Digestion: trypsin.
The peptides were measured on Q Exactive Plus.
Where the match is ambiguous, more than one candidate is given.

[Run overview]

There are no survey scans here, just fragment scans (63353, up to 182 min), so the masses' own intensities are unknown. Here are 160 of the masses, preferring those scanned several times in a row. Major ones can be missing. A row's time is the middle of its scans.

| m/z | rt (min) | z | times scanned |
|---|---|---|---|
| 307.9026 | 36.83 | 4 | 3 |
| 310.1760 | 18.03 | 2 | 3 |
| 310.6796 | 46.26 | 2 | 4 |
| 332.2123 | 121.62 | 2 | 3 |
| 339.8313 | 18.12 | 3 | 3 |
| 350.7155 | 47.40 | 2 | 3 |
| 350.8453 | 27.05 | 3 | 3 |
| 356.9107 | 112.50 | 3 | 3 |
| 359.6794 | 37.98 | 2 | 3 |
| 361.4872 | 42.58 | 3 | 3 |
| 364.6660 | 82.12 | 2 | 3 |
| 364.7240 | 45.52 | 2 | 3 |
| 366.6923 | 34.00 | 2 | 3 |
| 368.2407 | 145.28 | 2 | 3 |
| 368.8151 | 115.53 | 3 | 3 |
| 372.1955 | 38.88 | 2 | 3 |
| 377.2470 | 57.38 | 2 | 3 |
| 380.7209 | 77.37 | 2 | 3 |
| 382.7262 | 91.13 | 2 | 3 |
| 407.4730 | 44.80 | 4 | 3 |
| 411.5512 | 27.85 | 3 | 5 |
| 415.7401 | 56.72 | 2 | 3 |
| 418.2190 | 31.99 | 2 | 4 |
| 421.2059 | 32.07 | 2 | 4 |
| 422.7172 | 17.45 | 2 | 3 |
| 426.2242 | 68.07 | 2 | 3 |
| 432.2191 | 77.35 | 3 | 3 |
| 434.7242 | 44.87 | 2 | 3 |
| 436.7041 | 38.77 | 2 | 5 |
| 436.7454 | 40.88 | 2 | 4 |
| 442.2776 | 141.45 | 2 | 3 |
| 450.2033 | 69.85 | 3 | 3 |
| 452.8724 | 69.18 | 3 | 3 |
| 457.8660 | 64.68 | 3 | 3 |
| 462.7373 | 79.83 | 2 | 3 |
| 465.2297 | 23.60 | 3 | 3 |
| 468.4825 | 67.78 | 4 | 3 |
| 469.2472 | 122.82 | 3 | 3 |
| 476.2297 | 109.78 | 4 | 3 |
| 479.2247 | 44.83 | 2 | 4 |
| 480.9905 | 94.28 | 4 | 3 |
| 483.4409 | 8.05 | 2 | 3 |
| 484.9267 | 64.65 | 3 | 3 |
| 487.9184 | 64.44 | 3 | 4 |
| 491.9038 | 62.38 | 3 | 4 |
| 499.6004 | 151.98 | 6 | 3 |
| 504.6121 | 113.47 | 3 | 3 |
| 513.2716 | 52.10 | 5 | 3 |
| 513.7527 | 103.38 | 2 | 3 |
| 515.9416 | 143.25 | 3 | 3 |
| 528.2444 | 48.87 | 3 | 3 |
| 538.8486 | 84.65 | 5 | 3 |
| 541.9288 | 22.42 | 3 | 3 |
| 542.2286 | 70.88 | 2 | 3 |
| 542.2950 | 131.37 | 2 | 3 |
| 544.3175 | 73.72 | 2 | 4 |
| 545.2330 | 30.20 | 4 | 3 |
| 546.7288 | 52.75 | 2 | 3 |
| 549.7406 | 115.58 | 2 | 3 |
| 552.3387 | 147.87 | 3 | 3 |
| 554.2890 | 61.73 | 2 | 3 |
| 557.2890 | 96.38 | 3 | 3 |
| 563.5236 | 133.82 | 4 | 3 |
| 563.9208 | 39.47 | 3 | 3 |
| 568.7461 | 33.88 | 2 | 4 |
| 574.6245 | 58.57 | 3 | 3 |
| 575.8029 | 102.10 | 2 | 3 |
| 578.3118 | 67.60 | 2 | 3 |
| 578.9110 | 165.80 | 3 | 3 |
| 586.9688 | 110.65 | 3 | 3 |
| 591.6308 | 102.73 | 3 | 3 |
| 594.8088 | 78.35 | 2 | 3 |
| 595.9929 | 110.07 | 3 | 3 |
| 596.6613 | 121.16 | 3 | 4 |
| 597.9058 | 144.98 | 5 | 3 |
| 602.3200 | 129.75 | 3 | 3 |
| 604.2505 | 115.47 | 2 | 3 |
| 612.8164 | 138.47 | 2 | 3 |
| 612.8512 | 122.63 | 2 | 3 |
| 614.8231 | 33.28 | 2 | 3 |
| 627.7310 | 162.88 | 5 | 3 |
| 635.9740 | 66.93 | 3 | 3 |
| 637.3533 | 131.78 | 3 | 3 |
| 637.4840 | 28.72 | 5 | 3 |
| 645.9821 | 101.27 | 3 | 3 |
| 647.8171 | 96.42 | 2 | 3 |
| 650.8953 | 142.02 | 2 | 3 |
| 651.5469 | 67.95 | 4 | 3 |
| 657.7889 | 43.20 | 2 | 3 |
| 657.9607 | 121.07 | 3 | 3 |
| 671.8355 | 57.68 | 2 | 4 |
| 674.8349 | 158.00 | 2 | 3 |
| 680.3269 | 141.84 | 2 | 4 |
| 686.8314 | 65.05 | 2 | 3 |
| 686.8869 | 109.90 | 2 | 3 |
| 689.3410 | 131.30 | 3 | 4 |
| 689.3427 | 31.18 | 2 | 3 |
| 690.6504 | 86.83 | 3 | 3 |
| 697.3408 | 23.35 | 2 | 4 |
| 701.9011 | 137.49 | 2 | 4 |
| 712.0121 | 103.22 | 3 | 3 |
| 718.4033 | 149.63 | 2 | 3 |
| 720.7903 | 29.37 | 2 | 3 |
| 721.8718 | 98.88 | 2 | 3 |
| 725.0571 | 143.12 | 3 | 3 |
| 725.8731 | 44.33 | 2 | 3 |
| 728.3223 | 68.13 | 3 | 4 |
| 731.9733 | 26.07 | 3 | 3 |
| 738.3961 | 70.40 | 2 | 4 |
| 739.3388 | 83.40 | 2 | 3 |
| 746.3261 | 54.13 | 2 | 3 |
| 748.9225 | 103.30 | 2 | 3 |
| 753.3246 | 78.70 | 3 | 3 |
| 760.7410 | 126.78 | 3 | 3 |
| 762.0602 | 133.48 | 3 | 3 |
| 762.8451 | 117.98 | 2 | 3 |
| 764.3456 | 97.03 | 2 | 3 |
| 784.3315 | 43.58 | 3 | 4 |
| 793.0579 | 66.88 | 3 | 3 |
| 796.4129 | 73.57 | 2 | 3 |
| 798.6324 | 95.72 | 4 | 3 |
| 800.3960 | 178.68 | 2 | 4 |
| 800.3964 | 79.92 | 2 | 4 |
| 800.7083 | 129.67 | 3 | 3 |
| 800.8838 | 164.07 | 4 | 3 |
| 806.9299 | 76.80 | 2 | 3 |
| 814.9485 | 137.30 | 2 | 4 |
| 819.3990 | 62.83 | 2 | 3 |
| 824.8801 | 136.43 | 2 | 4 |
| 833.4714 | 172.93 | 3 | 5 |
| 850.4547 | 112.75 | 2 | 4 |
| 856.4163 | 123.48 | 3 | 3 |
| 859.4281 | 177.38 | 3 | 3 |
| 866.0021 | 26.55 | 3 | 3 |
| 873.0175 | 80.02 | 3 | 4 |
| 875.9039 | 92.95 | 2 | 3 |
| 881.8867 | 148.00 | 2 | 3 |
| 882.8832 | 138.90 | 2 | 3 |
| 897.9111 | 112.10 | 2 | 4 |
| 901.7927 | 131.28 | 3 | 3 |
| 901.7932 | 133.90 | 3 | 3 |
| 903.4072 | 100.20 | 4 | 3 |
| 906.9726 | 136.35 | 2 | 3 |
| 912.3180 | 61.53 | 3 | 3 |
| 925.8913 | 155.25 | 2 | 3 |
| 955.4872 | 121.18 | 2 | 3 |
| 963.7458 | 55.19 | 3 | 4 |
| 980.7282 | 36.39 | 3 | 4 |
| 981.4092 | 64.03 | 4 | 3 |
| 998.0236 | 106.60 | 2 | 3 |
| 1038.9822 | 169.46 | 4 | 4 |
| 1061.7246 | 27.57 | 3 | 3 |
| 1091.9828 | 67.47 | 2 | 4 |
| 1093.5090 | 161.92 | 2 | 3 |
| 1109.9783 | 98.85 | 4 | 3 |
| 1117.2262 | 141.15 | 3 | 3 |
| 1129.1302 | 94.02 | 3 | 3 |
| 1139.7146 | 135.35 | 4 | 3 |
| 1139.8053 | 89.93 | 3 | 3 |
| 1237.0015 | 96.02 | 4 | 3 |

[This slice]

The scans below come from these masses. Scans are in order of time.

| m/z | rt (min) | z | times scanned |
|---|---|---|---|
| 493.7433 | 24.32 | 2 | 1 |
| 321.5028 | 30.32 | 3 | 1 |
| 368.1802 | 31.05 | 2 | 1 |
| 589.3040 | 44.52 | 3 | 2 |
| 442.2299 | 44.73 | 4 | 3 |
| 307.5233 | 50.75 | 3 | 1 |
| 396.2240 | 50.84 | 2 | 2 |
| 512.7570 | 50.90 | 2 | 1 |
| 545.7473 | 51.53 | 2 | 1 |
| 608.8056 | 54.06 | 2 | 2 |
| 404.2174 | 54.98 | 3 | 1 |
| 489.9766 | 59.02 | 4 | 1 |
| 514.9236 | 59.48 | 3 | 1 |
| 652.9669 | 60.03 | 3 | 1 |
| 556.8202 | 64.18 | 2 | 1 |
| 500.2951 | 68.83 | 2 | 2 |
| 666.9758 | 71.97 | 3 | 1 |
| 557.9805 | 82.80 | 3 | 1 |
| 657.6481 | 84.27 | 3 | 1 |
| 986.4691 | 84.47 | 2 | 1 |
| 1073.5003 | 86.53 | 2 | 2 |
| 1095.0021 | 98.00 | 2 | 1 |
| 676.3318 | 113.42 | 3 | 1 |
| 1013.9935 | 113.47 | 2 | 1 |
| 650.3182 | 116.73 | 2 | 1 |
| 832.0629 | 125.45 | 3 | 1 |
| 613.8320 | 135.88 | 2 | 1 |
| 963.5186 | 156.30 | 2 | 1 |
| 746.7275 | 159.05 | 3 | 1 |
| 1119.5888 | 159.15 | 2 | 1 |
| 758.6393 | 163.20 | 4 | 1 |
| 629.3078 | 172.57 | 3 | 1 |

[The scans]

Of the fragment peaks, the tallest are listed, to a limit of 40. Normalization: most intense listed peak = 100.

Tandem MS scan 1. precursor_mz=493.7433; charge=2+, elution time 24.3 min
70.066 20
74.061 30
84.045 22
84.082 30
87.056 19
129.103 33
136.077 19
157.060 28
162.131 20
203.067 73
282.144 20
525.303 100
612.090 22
Likeliest peptide: SDASTPPSPK
Match confidence: 0.60
Annotated peaks:
- y5, 525.303
- b2, 203.067
- y1-H2O, 129.103
- internal-PPS, 282.144
- imm(P), 70.066
- imm(T), 74.061
- imm(K-NH3), 84.082

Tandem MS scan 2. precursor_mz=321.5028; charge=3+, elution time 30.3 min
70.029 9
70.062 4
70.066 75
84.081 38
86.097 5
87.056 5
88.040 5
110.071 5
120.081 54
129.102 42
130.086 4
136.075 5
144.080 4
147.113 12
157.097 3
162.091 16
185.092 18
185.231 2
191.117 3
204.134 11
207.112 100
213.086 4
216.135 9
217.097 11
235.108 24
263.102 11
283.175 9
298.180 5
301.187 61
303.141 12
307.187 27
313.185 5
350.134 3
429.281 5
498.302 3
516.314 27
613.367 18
Likeliest peptide: SFDPSKPGK
Match confidence: 0.99
Annotated peaks:
- y1, 147.113
- y2, 204.134
- y3, 301.187
- y4, 429.281
- y5, 516.314
- y6, 613.367
- y6^2, 307.187
- b2, 235.108
- b3, 350.134
- y1-H2O, 129.102
- y1-NH3, 130.086
- y3-H2O, 283.175
- y5-H2O, 498.302
- y6-H2O^2, 298.180
- b2-H2O, 217.097
- a2, 207.112
- internal-PS-CO, 157.097
- internal-PS, 185.092
- internal-DP, 213.086
- internal-SK, 216.135
- internal-FD, 263.102
- internal-PSK, 313.185
- imm(P), 70.066
- imm(K-NH3), 84.081
- imm(D), 88.040
- imm(F), 120.081

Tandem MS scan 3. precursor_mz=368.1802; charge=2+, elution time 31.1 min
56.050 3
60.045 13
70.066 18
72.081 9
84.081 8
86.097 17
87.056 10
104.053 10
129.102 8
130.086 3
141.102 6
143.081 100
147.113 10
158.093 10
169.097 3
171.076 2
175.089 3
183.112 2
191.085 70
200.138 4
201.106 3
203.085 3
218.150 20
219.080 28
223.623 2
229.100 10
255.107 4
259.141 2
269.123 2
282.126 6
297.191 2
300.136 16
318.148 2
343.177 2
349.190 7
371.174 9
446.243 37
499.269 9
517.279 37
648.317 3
Likeliest peptide: SMAPMAK
Match confidence: 0.99
Annotated peaks:
- y1, 147.113
- y2, 218.150
- y3, 349.190
- y4, 446.243
- y4^2, 223.623
- y5, 517.279
- y5^2, 259.141
- y6, 648.317
- b2, 219.080
- y1-H2O, 129.102
- y1-NH3, 130.086
- y2-H2O, 200.138
- a1, 60.045
- a2, 191.085
- internal-AP-CO, 141.102
- internal-AP, 169.097
- internal-MA-CO, 175.089
- internal-PM-CO, 201.106
- internal-MA, 203.085
- internal-PM, 229.100
- internal-MAP, 300.136
- internal-APMA, 371.174
- imm(P), 70.066
- imm(K-NH3), 84.081
- imm(M), 104.053

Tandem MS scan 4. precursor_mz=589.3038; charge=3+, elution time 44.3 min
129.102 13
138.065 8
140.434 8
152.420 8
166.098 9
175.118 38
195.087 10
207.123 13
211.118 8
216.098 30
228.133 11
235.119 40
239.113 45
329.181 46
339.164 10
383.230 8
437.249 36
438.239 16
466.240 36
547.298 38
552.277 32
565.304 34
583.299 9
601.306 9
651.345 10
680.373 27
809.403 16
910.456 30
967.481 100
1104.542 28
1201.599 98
Likeliest peptide: HTNLVPHGTEKDVYR
Match confidence: 0.99
Annotated peaks:
- y1, 175.118
- y3, 437.249
- y4, 552.277
- y5, 680.373
- y6, 809.403
- y7, 910.456
- y8, 967.481
- y9, 1104.542
- y10, 1201.599
- y10^2, 601.306
- b2, 239.113
- b4, 466.240
- b5, 565.304
- b5-H2O, 547.298
- a2, 211.118
- prec-H2O^3, 583.299
- internal-HG, 195.087
- internal-PH-CO, 207.123
- internal-TN, 216.098
- internal-NL, 228.133
- internal-PH, 235.119
- internal-TNL, 329.181

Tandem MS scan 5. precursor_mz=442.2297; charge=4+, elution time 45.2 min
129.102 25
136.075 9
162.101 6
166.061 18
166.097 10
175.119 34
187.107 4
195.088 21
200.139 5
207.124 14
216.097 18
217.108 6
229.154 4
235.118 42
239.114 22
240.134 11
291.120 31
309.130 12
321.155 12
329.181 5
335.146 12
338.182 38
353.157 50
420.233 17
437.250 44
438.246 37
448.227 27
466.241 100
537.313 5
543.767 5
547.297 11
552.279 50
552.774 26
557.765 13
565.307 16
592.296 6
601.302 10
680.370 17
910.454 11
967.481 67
Same neutral mass as scan 4, in a different charge state. Recurring here: that scan's b5, y1, y3, y4, y5, y7, y8 and y10^2.
Likeliest peptide: HTNLVPHGTEKDVYR
Match confidence: 0.99
Annotated peaks:
- y1, 175.119
- y2, 338.182
- y3, 437.250
- y4, 552.279
- y5, 680.370
- y7, 910.454
- y8, 967.481
- y9^2, 552.774
- y10^2, 601.302
- b2, 239.114
- b3, 353.157
- b4, 466.241
- b5, 565.307
- b10^2, 543.767
- y2-NH3, 321.155
- y10-H2O^2, 592.296
- b3-H2O, 335.146
- b4-H2O, 448.227
- b5-H2O, 547.297
- a4, 438.246
- a5, 537.313
- internal-HG, 195.088
- internal-PH-CO, 207.124
- internal-TN, 216.097
- internal-PH, 235.118
- internal-TNL, 329.181
- imm(Y), 136.075

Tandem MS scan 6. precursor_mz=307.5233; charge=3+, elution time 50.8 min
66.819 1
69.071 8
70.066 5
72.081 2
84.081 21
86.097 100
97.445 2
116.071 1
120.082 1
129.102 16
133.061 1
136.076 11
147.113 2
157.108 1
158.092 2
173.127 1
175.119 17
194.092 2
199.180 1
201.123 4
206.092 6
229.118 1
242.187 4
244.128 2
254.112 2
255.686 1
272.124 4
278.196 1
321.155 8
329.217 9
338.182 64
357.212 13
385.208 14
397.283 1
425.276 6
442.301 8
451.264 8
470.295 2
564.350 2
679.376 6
Likeliest peptide: IKDIIYR
Match confidence: 0.85
Annotated peaks:
- y1, 175.119
- y2, 338.182
- y3, 451.264
- y4, 564.350
- y5, 679.376
- b2, 242.187
- b3, 357.212
- b4, 470.295
- y1-H2O, 157.108
- y1-NH3, 158.092
- y2-NH3, 321.155
- a3, 329.217
- a4, 442.301
- internal-DI-CO, 201.123
- internal-DI, 229.118
- internal-KD, 244.128
- imm(K-NH3), 84.081
- imm(L/I), 86.097
- imm(Y), 136.076

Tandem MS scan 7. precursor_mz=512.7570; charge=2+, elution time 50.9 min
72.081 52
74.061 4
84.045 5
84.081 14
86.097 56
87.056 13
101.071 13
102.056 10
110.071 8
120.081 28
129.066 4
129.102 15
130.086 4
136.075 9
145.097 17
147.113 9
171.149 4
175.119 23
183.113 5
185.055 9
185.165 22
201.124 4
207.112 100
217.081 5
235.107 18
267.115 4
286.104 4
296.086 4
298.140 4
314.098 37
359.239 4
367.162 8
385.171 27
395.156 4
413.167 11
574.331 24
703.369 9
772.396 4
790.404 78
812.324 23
Likeliest peptide: SFSENTLAR
Match confidence: 0.99
Annotated peaks:
- y1, 175.119
- y3, 359.239
- y5, 574.331
- y6, 703.369
- y7, 790.404
- b2, 235.107
- y7-H2O, 772.396
- a2, 207.112
- internal-SE, 217.081
- imm(T), 74.061
- imm(E-H2O), 84.045
- imm(L/I), 86.097
- imm(N), 87.056
- imm(E), 102.056
- imm(F), 120.081

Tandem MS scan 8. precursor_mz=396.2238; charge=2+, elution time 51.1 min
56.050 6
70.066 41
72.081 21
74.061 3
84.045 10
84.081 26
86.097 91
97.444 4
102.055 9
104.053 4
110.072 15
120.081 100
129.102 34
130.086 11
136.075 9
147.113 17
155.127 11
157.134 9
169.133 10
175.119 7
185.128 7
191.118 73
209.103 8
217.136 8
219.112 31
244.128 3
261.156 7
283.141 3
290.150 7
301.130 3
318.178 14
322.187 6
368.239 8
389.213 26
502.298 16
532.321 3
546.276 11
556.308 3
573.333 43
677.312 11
Likeliest peptide: AFALAGNK
Match confidence: 0.99
Annotated peaks:
- y1, 147.113
- y2, 261.156
- y3, 318.178
- y4, 389.213
- y5, 502.298
- y6, 573.333
- b2, 219.112
- b3, 290.150
- y1-H2O, 129.102
- y1-NH3, 130.086
- y2-NH3, 244.128
- y6-NH3, 556.308
- a2, 191.118
- internal-AL-CO, 157.134
- internal-AL, 185.128
- imm(K-NH3), 84.081
- imm(L/I), 86.097
- imm(F), 120.081

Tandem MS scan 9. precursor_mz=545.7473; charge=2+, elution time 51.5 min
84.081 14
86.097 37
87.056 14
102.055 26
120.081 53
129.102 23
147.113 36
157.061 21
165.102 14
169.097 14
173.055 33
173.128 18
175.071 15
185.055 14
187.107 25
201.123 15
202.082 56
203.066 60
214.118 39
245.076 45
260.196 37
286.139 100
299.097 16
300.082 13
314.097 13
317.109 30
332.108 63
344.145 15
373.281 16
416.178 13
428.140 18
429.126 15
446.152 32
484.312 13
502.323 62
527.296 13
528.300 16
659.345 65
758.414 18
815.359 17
Likeliest peptide: FQSMTEYGK
Match confidence: 0.35
Annotated peaks:
- y1, 147.113
- y7, 815.359
- y1-H2O, 129.102
- y2-NH3, 187.107
- imm(K-NH3), 84.081
- imm(E), 102.055
- imm(F), 120.081

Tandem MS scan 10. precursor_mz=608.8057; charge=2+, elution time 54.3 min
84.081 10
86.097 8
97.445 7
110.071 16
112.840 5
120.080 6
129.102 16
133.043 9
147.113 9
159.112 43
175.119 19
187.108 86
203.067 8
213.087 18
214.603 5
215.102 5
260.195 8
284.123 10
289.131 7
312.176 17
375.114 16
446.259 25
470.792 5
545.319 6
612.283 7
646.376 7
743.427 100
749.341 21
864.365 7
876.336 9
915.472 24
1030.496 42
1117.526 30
Likeliest peptide: VSDGDPTVGELK
Match confidence: 0.99
Annotated peaks:
- y1, 147.113
- y2, 260.195
- y4, 446.259
- y5, 545.319
- y6, 646.376
- y7, 743.427
- y9, 915.472
- y10, 1030.496
- y11, 1117.526
- b2, 187.108
- y1-H2O, 129.102
- b3-H2O, 284.123
- a2, 159.112
- internal-SD, 203.067
- internal-DP, 213.087
- internal-SDGD, 375.114
- imm(K-NH3), 84.081
- imm(L/I), 86.097

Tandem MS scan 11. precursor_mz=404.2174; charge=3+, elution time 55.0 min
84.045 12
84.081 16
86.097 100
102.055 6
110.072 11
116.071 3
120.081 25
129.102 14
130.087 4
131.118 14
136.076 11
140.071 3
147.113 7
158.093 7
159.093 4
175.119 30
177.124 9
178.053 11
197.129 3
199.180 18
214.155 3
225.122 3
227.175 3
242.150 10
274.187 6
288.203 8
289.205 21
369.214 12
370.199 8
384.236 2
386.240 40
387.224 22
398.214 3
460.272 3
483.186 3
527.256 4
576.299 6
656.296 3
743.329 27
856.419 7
Likeliest peptide: LQLLSEEHNK
Match confidence: 0.99
Annotated peaks:
- y1, 147.113
- y3, 398.214
- y4, 527.256
- y5, 656.296
- y6, 743.329
- y7, 856.419
- b2, 242.150
- y1-H2O, 129.102
- y1-NH3, 130.087
- b2-NH3, 225.122
- a2, 214.155
- internal-SEEH, 483.186
- imm(E-H2O), 84.045
- imm(K-NH3), 84.081
- imm(L/I), 86.097
- imm(E), 102.055
- imm(H), 110.072

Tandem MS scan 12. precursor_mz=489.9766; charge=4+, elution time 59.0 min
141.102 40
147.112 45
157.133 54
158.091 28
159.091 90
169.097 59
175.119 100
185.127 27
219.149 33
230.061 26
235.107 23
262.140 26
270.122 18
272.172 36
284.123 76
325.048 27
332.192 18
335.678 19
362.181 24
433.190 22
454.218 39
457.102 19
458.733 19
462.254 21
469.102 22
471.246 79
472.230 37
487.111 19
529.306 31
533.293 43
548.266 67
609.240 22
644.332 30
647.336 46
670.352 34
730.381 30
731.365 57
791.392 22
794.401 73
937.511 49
Likeliest peptide: EIHC(+57.02)SEN(+0.98)GLWSNEKPR
Match confidence: 0.55
Alternatives: EIHC(+57.02)SENGLWSN(+0.98)EKPR (0.35)
Annotated peaks, assuming the first:
- y1, 175.119
- y2, 272.172
- y4, 529.306
- y6, 730.381
- y7^2, 458.733
- y1-NH3, 158.091
- b3-H2O, 362.181
- b5-H2O, 609.240
- imm(W), 159.091

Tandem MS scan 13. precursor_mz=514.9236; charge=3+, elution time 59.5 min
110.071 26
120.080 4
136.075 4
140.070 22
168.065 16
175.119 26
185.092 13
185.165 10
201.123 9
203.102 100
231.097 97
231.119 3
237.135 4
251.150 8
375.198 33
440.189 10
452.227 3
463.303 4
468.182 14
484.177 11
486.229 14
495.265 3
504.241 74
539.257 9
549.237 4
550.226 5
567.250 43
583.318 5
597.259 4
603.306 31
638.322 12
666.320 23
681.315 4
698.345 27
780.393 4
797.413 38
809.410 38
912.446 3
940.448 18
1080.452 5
Likeliest peptide: VILHSGSDMVEAER
Match confidence: 0.90
Annotated peaks:
- y1, 175.119
- y3, 375.198
- y4, 504.241
- y5, 603.306
- y10, 1080.452
- b4, 463.303
- b8, 809.410
- b9, 940.448
- y4-H2O, 486.229
- a2, 185.165
- imm(H), 110.071

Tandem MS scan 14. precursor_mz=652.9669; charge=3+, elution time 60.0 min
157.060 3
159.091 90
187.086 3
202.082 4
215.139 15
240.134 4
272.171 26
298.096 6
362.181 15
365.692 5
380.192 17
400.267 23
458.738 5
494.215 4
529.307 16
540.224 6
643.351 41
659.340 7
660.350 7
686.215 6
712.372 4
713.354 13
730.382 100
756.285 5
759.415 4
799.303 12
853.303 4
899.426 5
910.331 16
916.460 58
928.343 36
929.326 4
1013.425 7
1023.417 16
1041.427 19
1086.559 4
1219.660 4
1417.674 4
Likeliest peptide: EIHC(+57.02)SEN(+0.98)GLWSNEKPR
Match confidence: 0.95
Annotated peaks:
- y2, 272.171
- y3, 400.267
- y4, 529.307
- y5, 643.351
- y6, 730.382
- y6^2, 365.692
- y7, 916.460
- y7^2, 458.738
- y9, 1086.559
- y12, 1417.674
- b3, 380.192
- b4, 540.224
- b6, 756.285
- b8, 928.343
- b9, 1041.427
- y6-H2O, 712.372
- y6-NH3, 713.354
- y7-NH3, 899.426
- b3-H2O, 362.181
- b7-H2O, 853.303
- b8-H2O, 910.331
- b9-H2O, 1023.417
- a2, 215.139
- a9, 1013.425
- internal-SN, 202.082
- internal-HC(+57.02), 298.096
- imm(W), 159.091

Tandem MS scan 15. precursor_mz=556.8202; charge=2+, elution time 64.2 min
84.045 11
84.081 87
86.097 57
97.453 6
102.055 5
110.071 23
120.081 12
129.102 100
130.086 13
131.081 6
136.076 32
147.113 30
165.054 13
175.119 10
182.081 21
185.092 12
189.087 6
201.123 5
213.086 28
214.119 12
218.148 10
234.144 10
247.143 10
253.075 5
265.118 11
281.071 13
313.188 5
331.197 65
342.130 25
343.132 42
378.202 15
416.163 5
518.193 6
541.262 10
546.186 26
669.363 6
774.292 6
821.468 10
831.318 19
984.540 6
Likeliest peptide: KYTYLIPSK
Match confidence: 0.99
Annotated peaks:
- y1, 147.113
- y2, 234.144
- y3, 331.197
- y7, 821.468
- y8, 984.540
- b5, 669.363
- y1-H2O, 129.102
- y1-NH3, 130.086
- y3-H2O, 313.188
- internal-TYL, 378.202
- internal-YTYL, 541.262
- imm(K-NH3), 84.081
- imm(L/I), 86.097
- imm(Y), 136.076

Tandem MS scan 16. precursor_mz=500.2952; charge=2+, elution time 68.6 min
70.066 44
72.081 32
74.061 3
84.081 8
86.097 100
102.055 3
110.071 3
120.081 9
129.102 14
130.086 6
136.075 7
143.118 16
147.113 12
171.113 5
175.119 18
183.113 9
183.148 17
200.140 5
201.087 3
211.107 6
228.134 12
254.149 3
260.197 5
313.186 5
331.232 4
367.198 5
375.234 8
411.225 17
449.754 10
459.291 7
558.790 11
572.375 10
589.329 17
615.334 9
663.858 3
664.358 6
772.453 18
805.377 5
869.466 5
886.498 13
Likeliest peptide: INAEIQALK
Match confidence: 0.99
Annotated peaks:
- y1, 147.113
- y2, 260.197
- y3, 331.232
- y4, 459.291
- y5, 572.375
- y7, 772.453
- y8, 886.498
- b2, 228.134
- y1-H2O, 129.102
- y1-NH3, 130.086
- y8-NH3, 869.466
- b2-NH3, 211.107
- a2, 200.140
- internal-AE, 201.087
- internal-IQA, 313.186
- imm(K-NH3), 84.081
- imm(L/I), 86.097
- imm(E), 102.055

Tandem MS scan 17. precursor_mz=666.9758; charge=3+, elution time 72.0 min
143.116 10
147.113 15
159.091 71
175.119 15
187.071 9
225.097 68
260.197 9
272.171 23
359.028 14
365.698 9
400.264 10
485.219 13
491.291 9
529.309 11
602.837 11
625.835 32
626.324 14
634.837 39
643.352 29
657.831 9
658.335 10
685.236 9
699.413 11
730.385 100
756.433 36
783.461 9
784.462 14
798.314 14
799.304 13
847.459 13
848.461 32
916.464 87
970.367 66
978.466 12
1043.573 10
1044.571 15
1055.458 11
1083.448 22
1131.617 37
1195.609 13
Relative to scan 14, the neutral mass is about 42.03 Da heavier. Shared peaks include that scan's y2, y3, y4, y5, y6, y6^2 and y7. Moved by the same mass: scan 14's b8 to 970.367, b9 to 1083.448.
Likeliest peptide: (+43.01)-EIHC(+57.02)SENGLWSNEKPR
Match confidence: 0.75
Annotated peaks:
- y1, 175.119
- y2, 272.171
- y3, 400.264
- y4, 529.309
- y5, 643.352
- y6, 730.385
- y6^2, 365.698
- y7, 916.464
- b6, 799.304
- b8, 970.367
- b9, 1083.448
- y5-NH3, 626.324
- a9, 1055.458
- imm(W), 159.091

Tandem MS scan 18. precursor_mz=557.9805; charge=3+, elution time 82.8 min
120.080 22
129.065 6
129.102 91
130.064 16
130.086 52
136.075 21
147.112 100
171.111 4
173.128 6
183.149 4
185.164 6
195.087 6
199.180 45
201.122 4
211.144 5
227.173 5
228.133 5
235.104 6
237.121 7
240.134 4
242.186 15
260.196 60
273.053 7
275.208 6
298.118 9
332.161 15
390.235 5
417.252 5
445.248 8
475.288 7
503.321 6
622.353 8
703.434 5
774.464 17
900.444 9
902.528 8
Likeliest peptide: IINSDQVQASLLDKK
Match confidence: 0.99
Annotated peaks:
- y1, 147.112
- y2, 275.208
- y3, 390.235
- y4, 503.321
- y6, 703.434
- y7, 774.464
- y8, 902.528
- b2, 227.173
- y1-H2O, 129.102
- y1-NH3, 130.086
- a2, 199.180
- internal-SL-CO, 173.128
- internal-SL, 201.122
- internal-IN, 228.133

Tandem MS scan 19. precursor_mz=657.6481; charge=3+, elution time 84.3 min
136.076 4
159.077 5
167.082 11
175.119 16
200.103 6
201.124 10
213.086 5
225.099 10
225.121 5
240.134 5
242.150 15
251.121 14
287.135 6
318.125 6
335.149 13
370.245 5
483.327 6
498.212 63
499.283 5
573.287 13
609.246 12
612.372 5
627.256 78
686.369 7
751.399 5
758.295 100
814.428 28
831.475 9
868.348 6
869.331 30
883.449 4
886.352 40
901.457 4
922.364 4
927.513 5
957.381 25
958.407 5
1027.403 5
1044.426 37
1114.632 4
Likeliest peptide: IQKLESDISAQMEYC(+57.02)R
Match confidence: 0.99
Annotated peaks:
- y1, 175.119
- y2, 335.149
- y3, 498.212
- y4, 627.256
- y5, 758.295
- y6, 886.352
- y7, 957.381
- y8, 1044.426
- b2, 242.150
- b3, 370.245
- b4, 483.327
- b5, 612.372
- b7, 814.428
- b8, 927.513
- y2-NH3, 318.125
- y4-H2O, 609.246
- y6-H2O, 868.348
- y6-NH3, 869.331
- y8-NH3, 1027.403
- b2-NH3, 225.121
- internal-SA, 159.077
- internal-AQ, 200.103
- internal-IS, 201.124
- internal-SAQ, 287.135
- internal-QKLE, 499.283
- imm(Y), 136.076

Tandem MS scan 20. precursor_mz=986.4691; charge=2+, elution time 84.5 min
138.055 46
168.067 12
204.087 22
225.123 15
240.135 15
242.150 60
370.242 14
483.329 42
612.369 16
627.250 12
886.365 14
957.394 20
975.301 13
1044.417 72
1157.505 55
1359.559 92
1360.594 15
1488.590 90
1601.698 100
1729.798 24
Likeliest peptide: IQKLESDISAQMEYC(+57.02)R picked at isotope +1
Match confidence: 0.99
Annotated peaks:
- y4, 627.250
- y6, 886.365
- y7, 957.394
- y8, 1044.417
- y9, 1157.505
- y11, 1359.559
- y12, 1488.590
- y13, 1601.698
- y14, 1729.798
- b2, 242.150
- b3, 370.242
- b4, 483.329
- b5, 612.369
- b2-NH3, 225.123

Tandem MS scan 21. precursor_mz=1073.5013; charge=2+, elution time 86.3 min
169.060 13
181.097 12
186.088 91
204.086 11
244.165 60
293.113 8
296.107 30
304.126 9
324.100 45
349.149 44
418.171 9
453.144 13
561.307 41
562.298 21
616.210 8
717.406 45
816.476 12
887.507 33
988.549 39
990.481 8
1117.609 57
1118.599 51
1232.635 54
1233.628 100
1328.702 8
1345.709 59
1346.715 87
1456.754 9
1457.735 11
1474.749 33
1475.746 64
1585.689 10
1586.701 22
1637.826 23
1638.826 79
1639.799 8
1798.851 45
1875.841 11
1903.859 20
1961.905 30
Likeliest peptide: GQYC(+57.02)YELDETAVRPGYPK
Match confidence: 0.99
Annotated peaks:
- y2, 244.165
- y5, 561.307
- y6, 717.406
- y7, 816.476
- y8, 887.507
- y9, 988.549
- y10, 1117.609
- y11, 1232.635
- y12, 1345.709
- y13, 1474.749
- y14, 1637.826
- b2, 186.088
- b3, 349.149
- b13, 1585.689
- y12-NH3, 1328.702
- y13-H2O, 1456.754
- y13-NH3, 1457.735
- b2-NH3, 169.060
- internal-YE, 293.113
- internal-YC(+57.02)-CO, 296.107
- internal-YC(+57.02), 324.100
- internal-C(+57.02)YE, 453.144
- internal-YC(+57.02)YE, 616.210
- y12 isotope, 1346.715

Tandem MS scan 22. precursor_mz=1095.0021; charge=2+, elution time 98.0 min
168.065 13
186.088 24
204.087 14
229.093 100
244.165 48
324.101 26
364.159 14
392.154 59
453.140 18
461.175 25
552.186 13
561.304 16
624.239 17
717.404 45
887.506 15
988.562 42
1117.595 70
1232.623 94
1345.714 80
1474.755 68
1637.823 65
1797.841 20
Relative to scan 21, the neutral mass is about 43.00 Da heavier. Shared peaks include that scan's y6, y8, y9, y10, y11, y12, y13 and y14. Shifted by that mass: scan 21's b2 to 229.093, b3 to 392.154.
Likeliest peptide: (+43.01)-GQYC(+57.02)YELDETAVRPGYPK
Match confidence: 0.85
Annotated peaks:
- y2, 244.165
- y5, 561.304
- y6, 717.404
- y8, 887.506
- y9, 988.562
- y10, 1117.595
- y11, 1232.623
- y12, 1345.714
- y13, 1474.755
- y14, 1637.823
- y15, 1797.841
- b2, 229.093
- b3, 392.154
- b4, 552.186
- a3, 364.159
- internal-YC(+57.02), 324.101
- internal-C(+57.02)YE, 453.140

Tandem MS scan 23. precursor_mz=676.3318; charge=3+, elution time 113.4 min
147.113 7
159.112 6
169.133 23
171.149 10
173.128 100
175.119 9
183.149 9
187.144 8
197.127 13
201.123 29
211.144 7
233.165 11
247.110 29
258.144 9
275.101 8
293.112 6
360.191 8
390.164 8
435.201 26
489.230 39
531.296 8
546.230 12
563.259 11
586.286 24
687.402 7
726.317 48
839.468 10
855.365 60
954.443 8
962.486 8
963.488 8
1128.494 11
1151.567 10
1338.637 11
Likeliest peptide: SLPVYEPLSSVEYQC(+57.02)QK
Match confidence: 0.99
Annotated peaks:
- y1, 147.113
- y3, 435.201
- y4, 563.259
- y5, 726.317
- y6, 855.365
- y7, 954.443
- y9, 1128.494
- y11, 1338.637
- b2, 201.123
- y2-NH3, 258.144
- y4-NH3, 546.230
- a2, 173.128
- internal-PV-CO, 169.133
- internal-LP-CO, 183.149
- internal-PV, 197.127
- internal-LP, 211.144
- internal-YE-H2O, 275.101
- internal-YE, 293.112
- internal-PVY, 360.191
- internal-YEP, 390.164
- internal-PVYE, 489.230
- internal-PVYEP, 586.286

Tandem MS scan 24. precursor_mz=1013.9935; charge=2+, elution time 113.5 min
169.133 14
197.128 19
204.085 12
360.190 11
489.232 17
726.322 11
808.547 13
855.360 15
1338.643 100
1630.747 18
The same neutral mass as scan 23, at another charge and at about the same time. Recurring here: that scan's y5, y6 and y11.
Likeliest peptide: SLPVYEPLSSVEYQC(+57.02)QK
Match confidence: 0.90
Annotated peaks:
- y5, 726.322
- y6, 855.360
- y11, 1338.643
- y13, 1630.747
- internal-PV-CO, 169.133
- internal-PV, 197.128
- internal-PVY, 360.190
- internal-PVYE, 489.232

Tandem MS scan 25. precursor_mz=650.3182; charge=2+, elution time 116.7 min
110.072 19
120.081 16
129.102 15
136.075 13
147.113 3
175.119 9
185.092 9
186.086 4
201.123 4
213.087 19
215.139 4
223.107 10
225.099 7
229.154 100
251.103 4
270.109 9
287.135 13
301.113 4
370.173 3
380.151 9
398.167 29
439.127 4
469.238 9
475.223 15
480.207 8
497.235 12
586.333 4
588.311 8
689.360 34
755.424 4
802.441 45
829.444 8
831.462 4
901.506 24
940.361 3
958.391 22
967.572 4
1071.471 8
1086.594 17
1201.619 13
Likeliest peptide: KLYDYC(+57.02)DIPL
Match confidence: 0.40
Annotated peaks:
- y2, 229.154
- b7, 958.391
- b8, 1071.471
- internal-DYC(+57.02), 439.127
- imm(Y), 136.075

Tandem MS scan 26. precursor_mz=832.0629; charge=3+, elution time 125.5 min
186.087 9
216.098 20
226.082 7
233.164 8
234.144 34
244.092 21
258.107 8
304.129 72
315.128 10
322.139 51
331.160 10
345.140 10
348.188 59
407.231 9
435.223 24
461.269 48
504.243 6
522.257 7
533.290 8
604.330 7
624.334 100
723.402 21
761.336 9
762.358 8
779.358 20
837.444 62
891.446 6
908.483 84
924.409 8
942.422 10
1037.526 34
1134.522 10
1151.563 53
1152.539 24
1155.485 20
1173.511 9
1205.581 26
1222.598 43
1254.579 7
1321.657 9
Likeliest peptide: SSFLSQEYSGSVANEANVYLNSK
Match confidence: 0.99
Annotated peaks:
- y2, 234.144
- y3, 348.188
- y4, 461.269
- y5, 624.334
- y6, 723.402
- y7, 837.444
- y8, 908.483
- y9, 1037.526
- y10, 1151.563
- y11, 1222.598
- y12, 1321.657
- b3, 322.139
- b4, 435.223
- b5, 522.257
- b7, 779.358
- b8, 942.422
- b11, 1173.511
- y3-NH3, 331.160
- y8-NH3, 891.446
- y11-NH3, 1205.581
- b3-H2O, 304.129
- b5-H2O, 504.243
- b7-H2O, 761.336
- b8-H2O, 924.409
- b11-H2O, 1155.485
- a4, 407.231
- internal-AN, 186.087
- internal-SQ, 216.098
- internal-NE-H2O, 226.082
- internal-NE, 244.092
- internal-QE, 258.107
- internal-ANE, 315.128
- internal-SQE, 345.140

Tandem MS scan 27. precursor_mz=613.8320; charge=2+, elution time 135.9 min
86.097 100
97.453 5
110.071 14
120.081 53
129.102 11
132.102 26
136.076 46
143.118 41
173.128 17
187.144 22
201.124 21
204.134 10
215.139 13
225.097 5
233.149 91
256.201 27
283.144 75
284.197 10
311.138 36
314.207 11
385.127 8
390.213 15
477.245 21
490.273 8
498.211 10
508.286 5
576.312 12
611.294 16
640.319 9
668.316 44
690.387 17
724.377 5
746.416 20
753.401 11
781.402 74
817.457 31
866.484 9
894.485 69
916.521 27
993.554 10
Likeliest peptide: FYVAGLVSWGK
Match confidence: 0.99
Annotated peaks:
- y2, 204.134
- y3, 390.213
- y4, 477.245
- y5, 576.312
- y7, 746.416
- y8, 817.457
- y9, 916.521
- b2, 311.138
- y1-H2O, 129.102
- a2, 283.144
- imm(L/I), 86.097
- imm(F), 120.081
- imm(Y), 136.076

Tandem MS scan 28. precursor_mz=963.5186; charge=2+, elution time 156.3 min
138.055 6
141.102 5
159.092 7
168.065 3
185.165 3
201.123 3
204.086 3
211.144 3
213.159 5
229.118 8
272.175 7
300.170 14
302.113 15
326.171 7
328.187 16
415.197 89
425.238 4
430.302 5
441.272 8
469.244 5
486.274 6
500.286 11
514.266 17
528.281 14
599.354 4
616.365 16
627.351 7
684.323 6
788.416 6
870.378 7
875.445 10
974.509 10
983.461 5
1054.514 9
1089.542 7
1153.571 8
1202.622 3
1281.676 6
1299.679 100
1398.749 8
Likeliest peptide: IWDLVPLDVSGDGELAVK
Match confidence: 0.99
Annotated peaks:
- y4, 430.302
- y6, 616.365
- y8, 788.416
- y9, 875.445
- y10, 974.509
- y11, 1089.542
- y12, 1202.622
- y13, 1299.679
- y14, 1398.749
- b2, 300.170
- b3, 415.197
- b4, 528.281
- b5, 627.351
- y13-H2O, 1281.676
- a2, 272.175
- a4, 500.286
- a5, 599.354
- internal-LV-CO, 185.165
- internal-DL-CO, 201.123
- internal-PL, 211.144
- internal-LV, 213.159
- internal-DL, 229.118
- internal-WD, 302.113
- internal-PLD, 326.171
- internal-DLV, 328.187
- internal-DLVP, 425.238
- internal-WDLV, 514.266
- imm(W), 159.092

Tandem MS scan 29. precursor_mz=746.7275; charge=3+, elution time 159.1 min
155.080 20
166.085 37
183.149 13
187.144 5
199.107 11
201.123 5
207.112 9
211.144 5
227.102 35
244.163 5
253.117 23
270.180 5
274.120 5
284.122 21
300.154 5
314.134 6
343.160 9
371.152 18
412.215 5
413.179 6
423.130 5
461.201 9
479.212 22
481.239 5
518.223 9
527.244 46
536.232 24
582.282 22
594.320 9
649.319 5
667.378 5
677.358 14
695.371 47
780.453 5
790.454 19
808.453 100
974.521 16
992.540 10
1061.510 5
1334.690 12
Likeliest peptide: TITHELLPSINDIAAIGPESF
Match confidence: 0.99
Annotated peaks:
- y1, 166.085
- y2, 253.117
- y4, 479.212
- y5, 536.232
- y6, 649.319
- b5, 582.282
- b6, 695.371
- b7, 808.453
- b9, 992.540
- b12, 1334.690
- y4-H2O, 461.201
- y5-H2O, 518.223
- b6-H2O, 677.358
- b9-H2O, 974.521
- a2, 187.144
- a6, 667.378
- a7, 780.453
- internal-GP, 155.080
- internal-LP-CO, 183.149
- internal-PE-CO, 199.107
- internal-SI, 201.123
- internal-LP, 211.144
- internal-PE, 227.102
- internal-GPE, 284.122
- internal-DIA, 300.154
- internal-PES, 314.134
- internal-IND, 343.160
- internal-GPES, 371.152
- internal-PSIN, 412.215
- internal-ITHE, 481.239
- internal-PSIND, 527.244

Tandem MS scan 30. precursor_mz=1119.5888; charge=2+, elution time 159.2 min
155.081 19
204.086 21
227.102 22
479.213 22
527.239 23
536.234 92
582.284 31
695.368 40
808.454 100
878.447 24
Same neutral mass as scan 29, at another charge and at about the same time. Shared peaks include scan 29's b5, b6, b7, y4 and y5.
Likeliest peptide: TITHELLPSINDIAAIGPESF
Match confidence: 0.90
Annotated peaks:
- y4, 479.213
- y5, 536.234
- b5, 582.284
- b6, 695.368
- b7, 808.454
- internal-GP, 155.081
- internal-PE, 227.102

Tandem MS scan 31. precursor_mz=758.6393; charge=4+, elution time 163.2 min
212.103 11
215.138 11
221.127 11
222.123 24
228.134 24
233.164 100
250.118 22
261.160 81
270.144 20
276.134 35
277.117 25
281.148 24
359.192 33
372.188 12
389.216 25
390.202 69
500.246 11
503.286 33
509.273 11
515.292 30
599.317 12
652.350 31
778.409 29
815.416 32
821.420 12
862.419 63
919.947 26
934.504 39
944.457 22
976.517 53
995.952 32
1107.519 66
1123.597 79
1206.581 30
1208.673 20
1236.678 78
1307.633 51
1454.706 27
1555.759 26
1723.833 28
Likeliest peptide: IFELFQVGFLNPATFTVYEYHRPDK
Match confidence: 0.99
Annotated peaks:
- y3, 359.192
- y4, 515.292
- y5, 652.350
- y6, 815.416
- y7, 944.457
- y8, 1107.519
- y9, 1206.581
- y10, 1307.633
- y11, 1454.706
- y12, 1555.759
- y14, 1723.833
- y14^2, 862.419
- b2, 261.160
- b3, 390.202
- b4, 503.286
- b6, 778.409
- b8, 934.504
- b3-H2O, 372.188
- a2, 233.164
- internal-NP, 212.103
- internal-QV, 228.134
- internal-PAT, 270.144
- internal-FQ, 276.134
- internal-FE, 277.117
- internal-LFQ, 389.216

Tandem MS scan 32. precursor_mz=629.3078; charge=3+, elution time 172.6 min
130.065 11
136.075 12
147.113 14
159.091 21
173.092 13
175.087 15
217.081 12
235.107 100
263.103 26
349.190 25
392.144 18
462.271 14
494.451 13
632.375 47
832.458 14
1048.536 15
Likeliest peptide: DFEFWLSEAEGLLAMK
Match confidence: 0.99
Annotated peaks:
- y1, 147.113
- y3, 349.190
- y4, 462.271
- y6, 632.375
- y8, 832.458
- y10, 1048.536
- b2, 263.103
- b3, 392.144
- a2, 235.107
- internal-SE, 217.081
- imm(W), 159.091

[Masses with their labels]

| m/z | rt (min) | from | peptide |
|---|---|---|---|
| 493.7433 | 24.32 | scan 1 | SDASTPPSPK (uncertain) |
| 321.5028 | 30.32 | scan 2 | SFDPSKPGK |
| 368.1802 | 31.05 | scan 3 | SMAPMAK |
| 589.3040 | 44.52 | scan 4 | HTNLVPHGTEKDVYR |
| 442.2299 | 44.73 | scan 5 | HTNLVPHGTEKDVYR |
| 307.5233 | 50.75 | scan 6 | IKDIIYR |
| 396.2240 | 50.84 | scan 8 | AFALAGNK |
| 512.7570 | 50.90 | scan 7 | SFSENTLAR |
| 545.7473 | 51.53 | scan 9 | FQSMTEYGK (only a guess) |
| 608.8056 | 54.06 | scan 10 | VSDGDPTVGELK |
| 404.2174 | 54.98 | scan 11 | LQLLSEEHNK |
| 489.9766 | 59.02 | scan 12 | EIHC(+57.02)SEN(+0.98)GLWSNEKPR (site uncertain) |
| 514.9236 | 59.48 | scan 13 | VILHSGSDMVEAER |
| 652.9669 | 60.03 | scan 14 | EIHC(+57.02)SEN(+0.98)GLWSNEKPR |
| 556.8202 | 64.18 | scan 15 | KYTYLIPSK |
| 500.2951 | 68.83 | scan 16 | INAEIQALK |
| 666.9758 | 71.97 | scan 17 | (+43.01)-EIHC(+57.02)SENGLWSNEKPR (uncertain) |
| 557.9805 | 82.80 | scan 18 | IINSDQVQASLLDKK |
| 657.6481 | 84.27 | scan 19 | IQKLESDISAQMEYC(+57.02)R |
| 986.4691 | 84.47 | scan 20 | IQKLESDISAQMEYC(+57.02)R picked at isotope +1 |
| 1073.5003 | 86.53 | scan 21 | GQYC(+57.02)YELDETAVRPGYPK |
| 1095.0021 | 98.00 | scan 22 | (+43.01)-GQYC(+57.02)YELDETAVRPGYPK |
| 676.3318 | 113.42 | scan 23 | SLPVYEPLSSVEYQC(+57.02)QK |
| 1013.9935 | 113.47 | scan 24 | SLPVYEPLSSVEYQC(+57.02)QK |
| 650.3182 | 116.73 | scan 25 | KLYDYC(+57.02)DIPL (only a guess) |
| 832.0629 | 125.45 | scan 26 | SSFLSQEYSGSVANEANVYLNSK |
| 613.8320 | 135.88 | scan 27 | FYVAGLVSWGK |
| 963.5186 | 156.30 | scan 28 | IWDLVPLDVSGDGELAVK |
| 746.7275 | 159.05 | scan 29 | TITHELLPSINDIAAIGPESF |
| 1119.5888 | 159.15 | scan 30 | TITHELLPSINDIAAIGPESF |
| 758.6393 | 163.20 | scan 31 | IFELFQVGFLNPATFTVYEYHRPDK |
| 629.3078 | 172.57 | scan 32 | DFEFWLSEAEGLLAMK |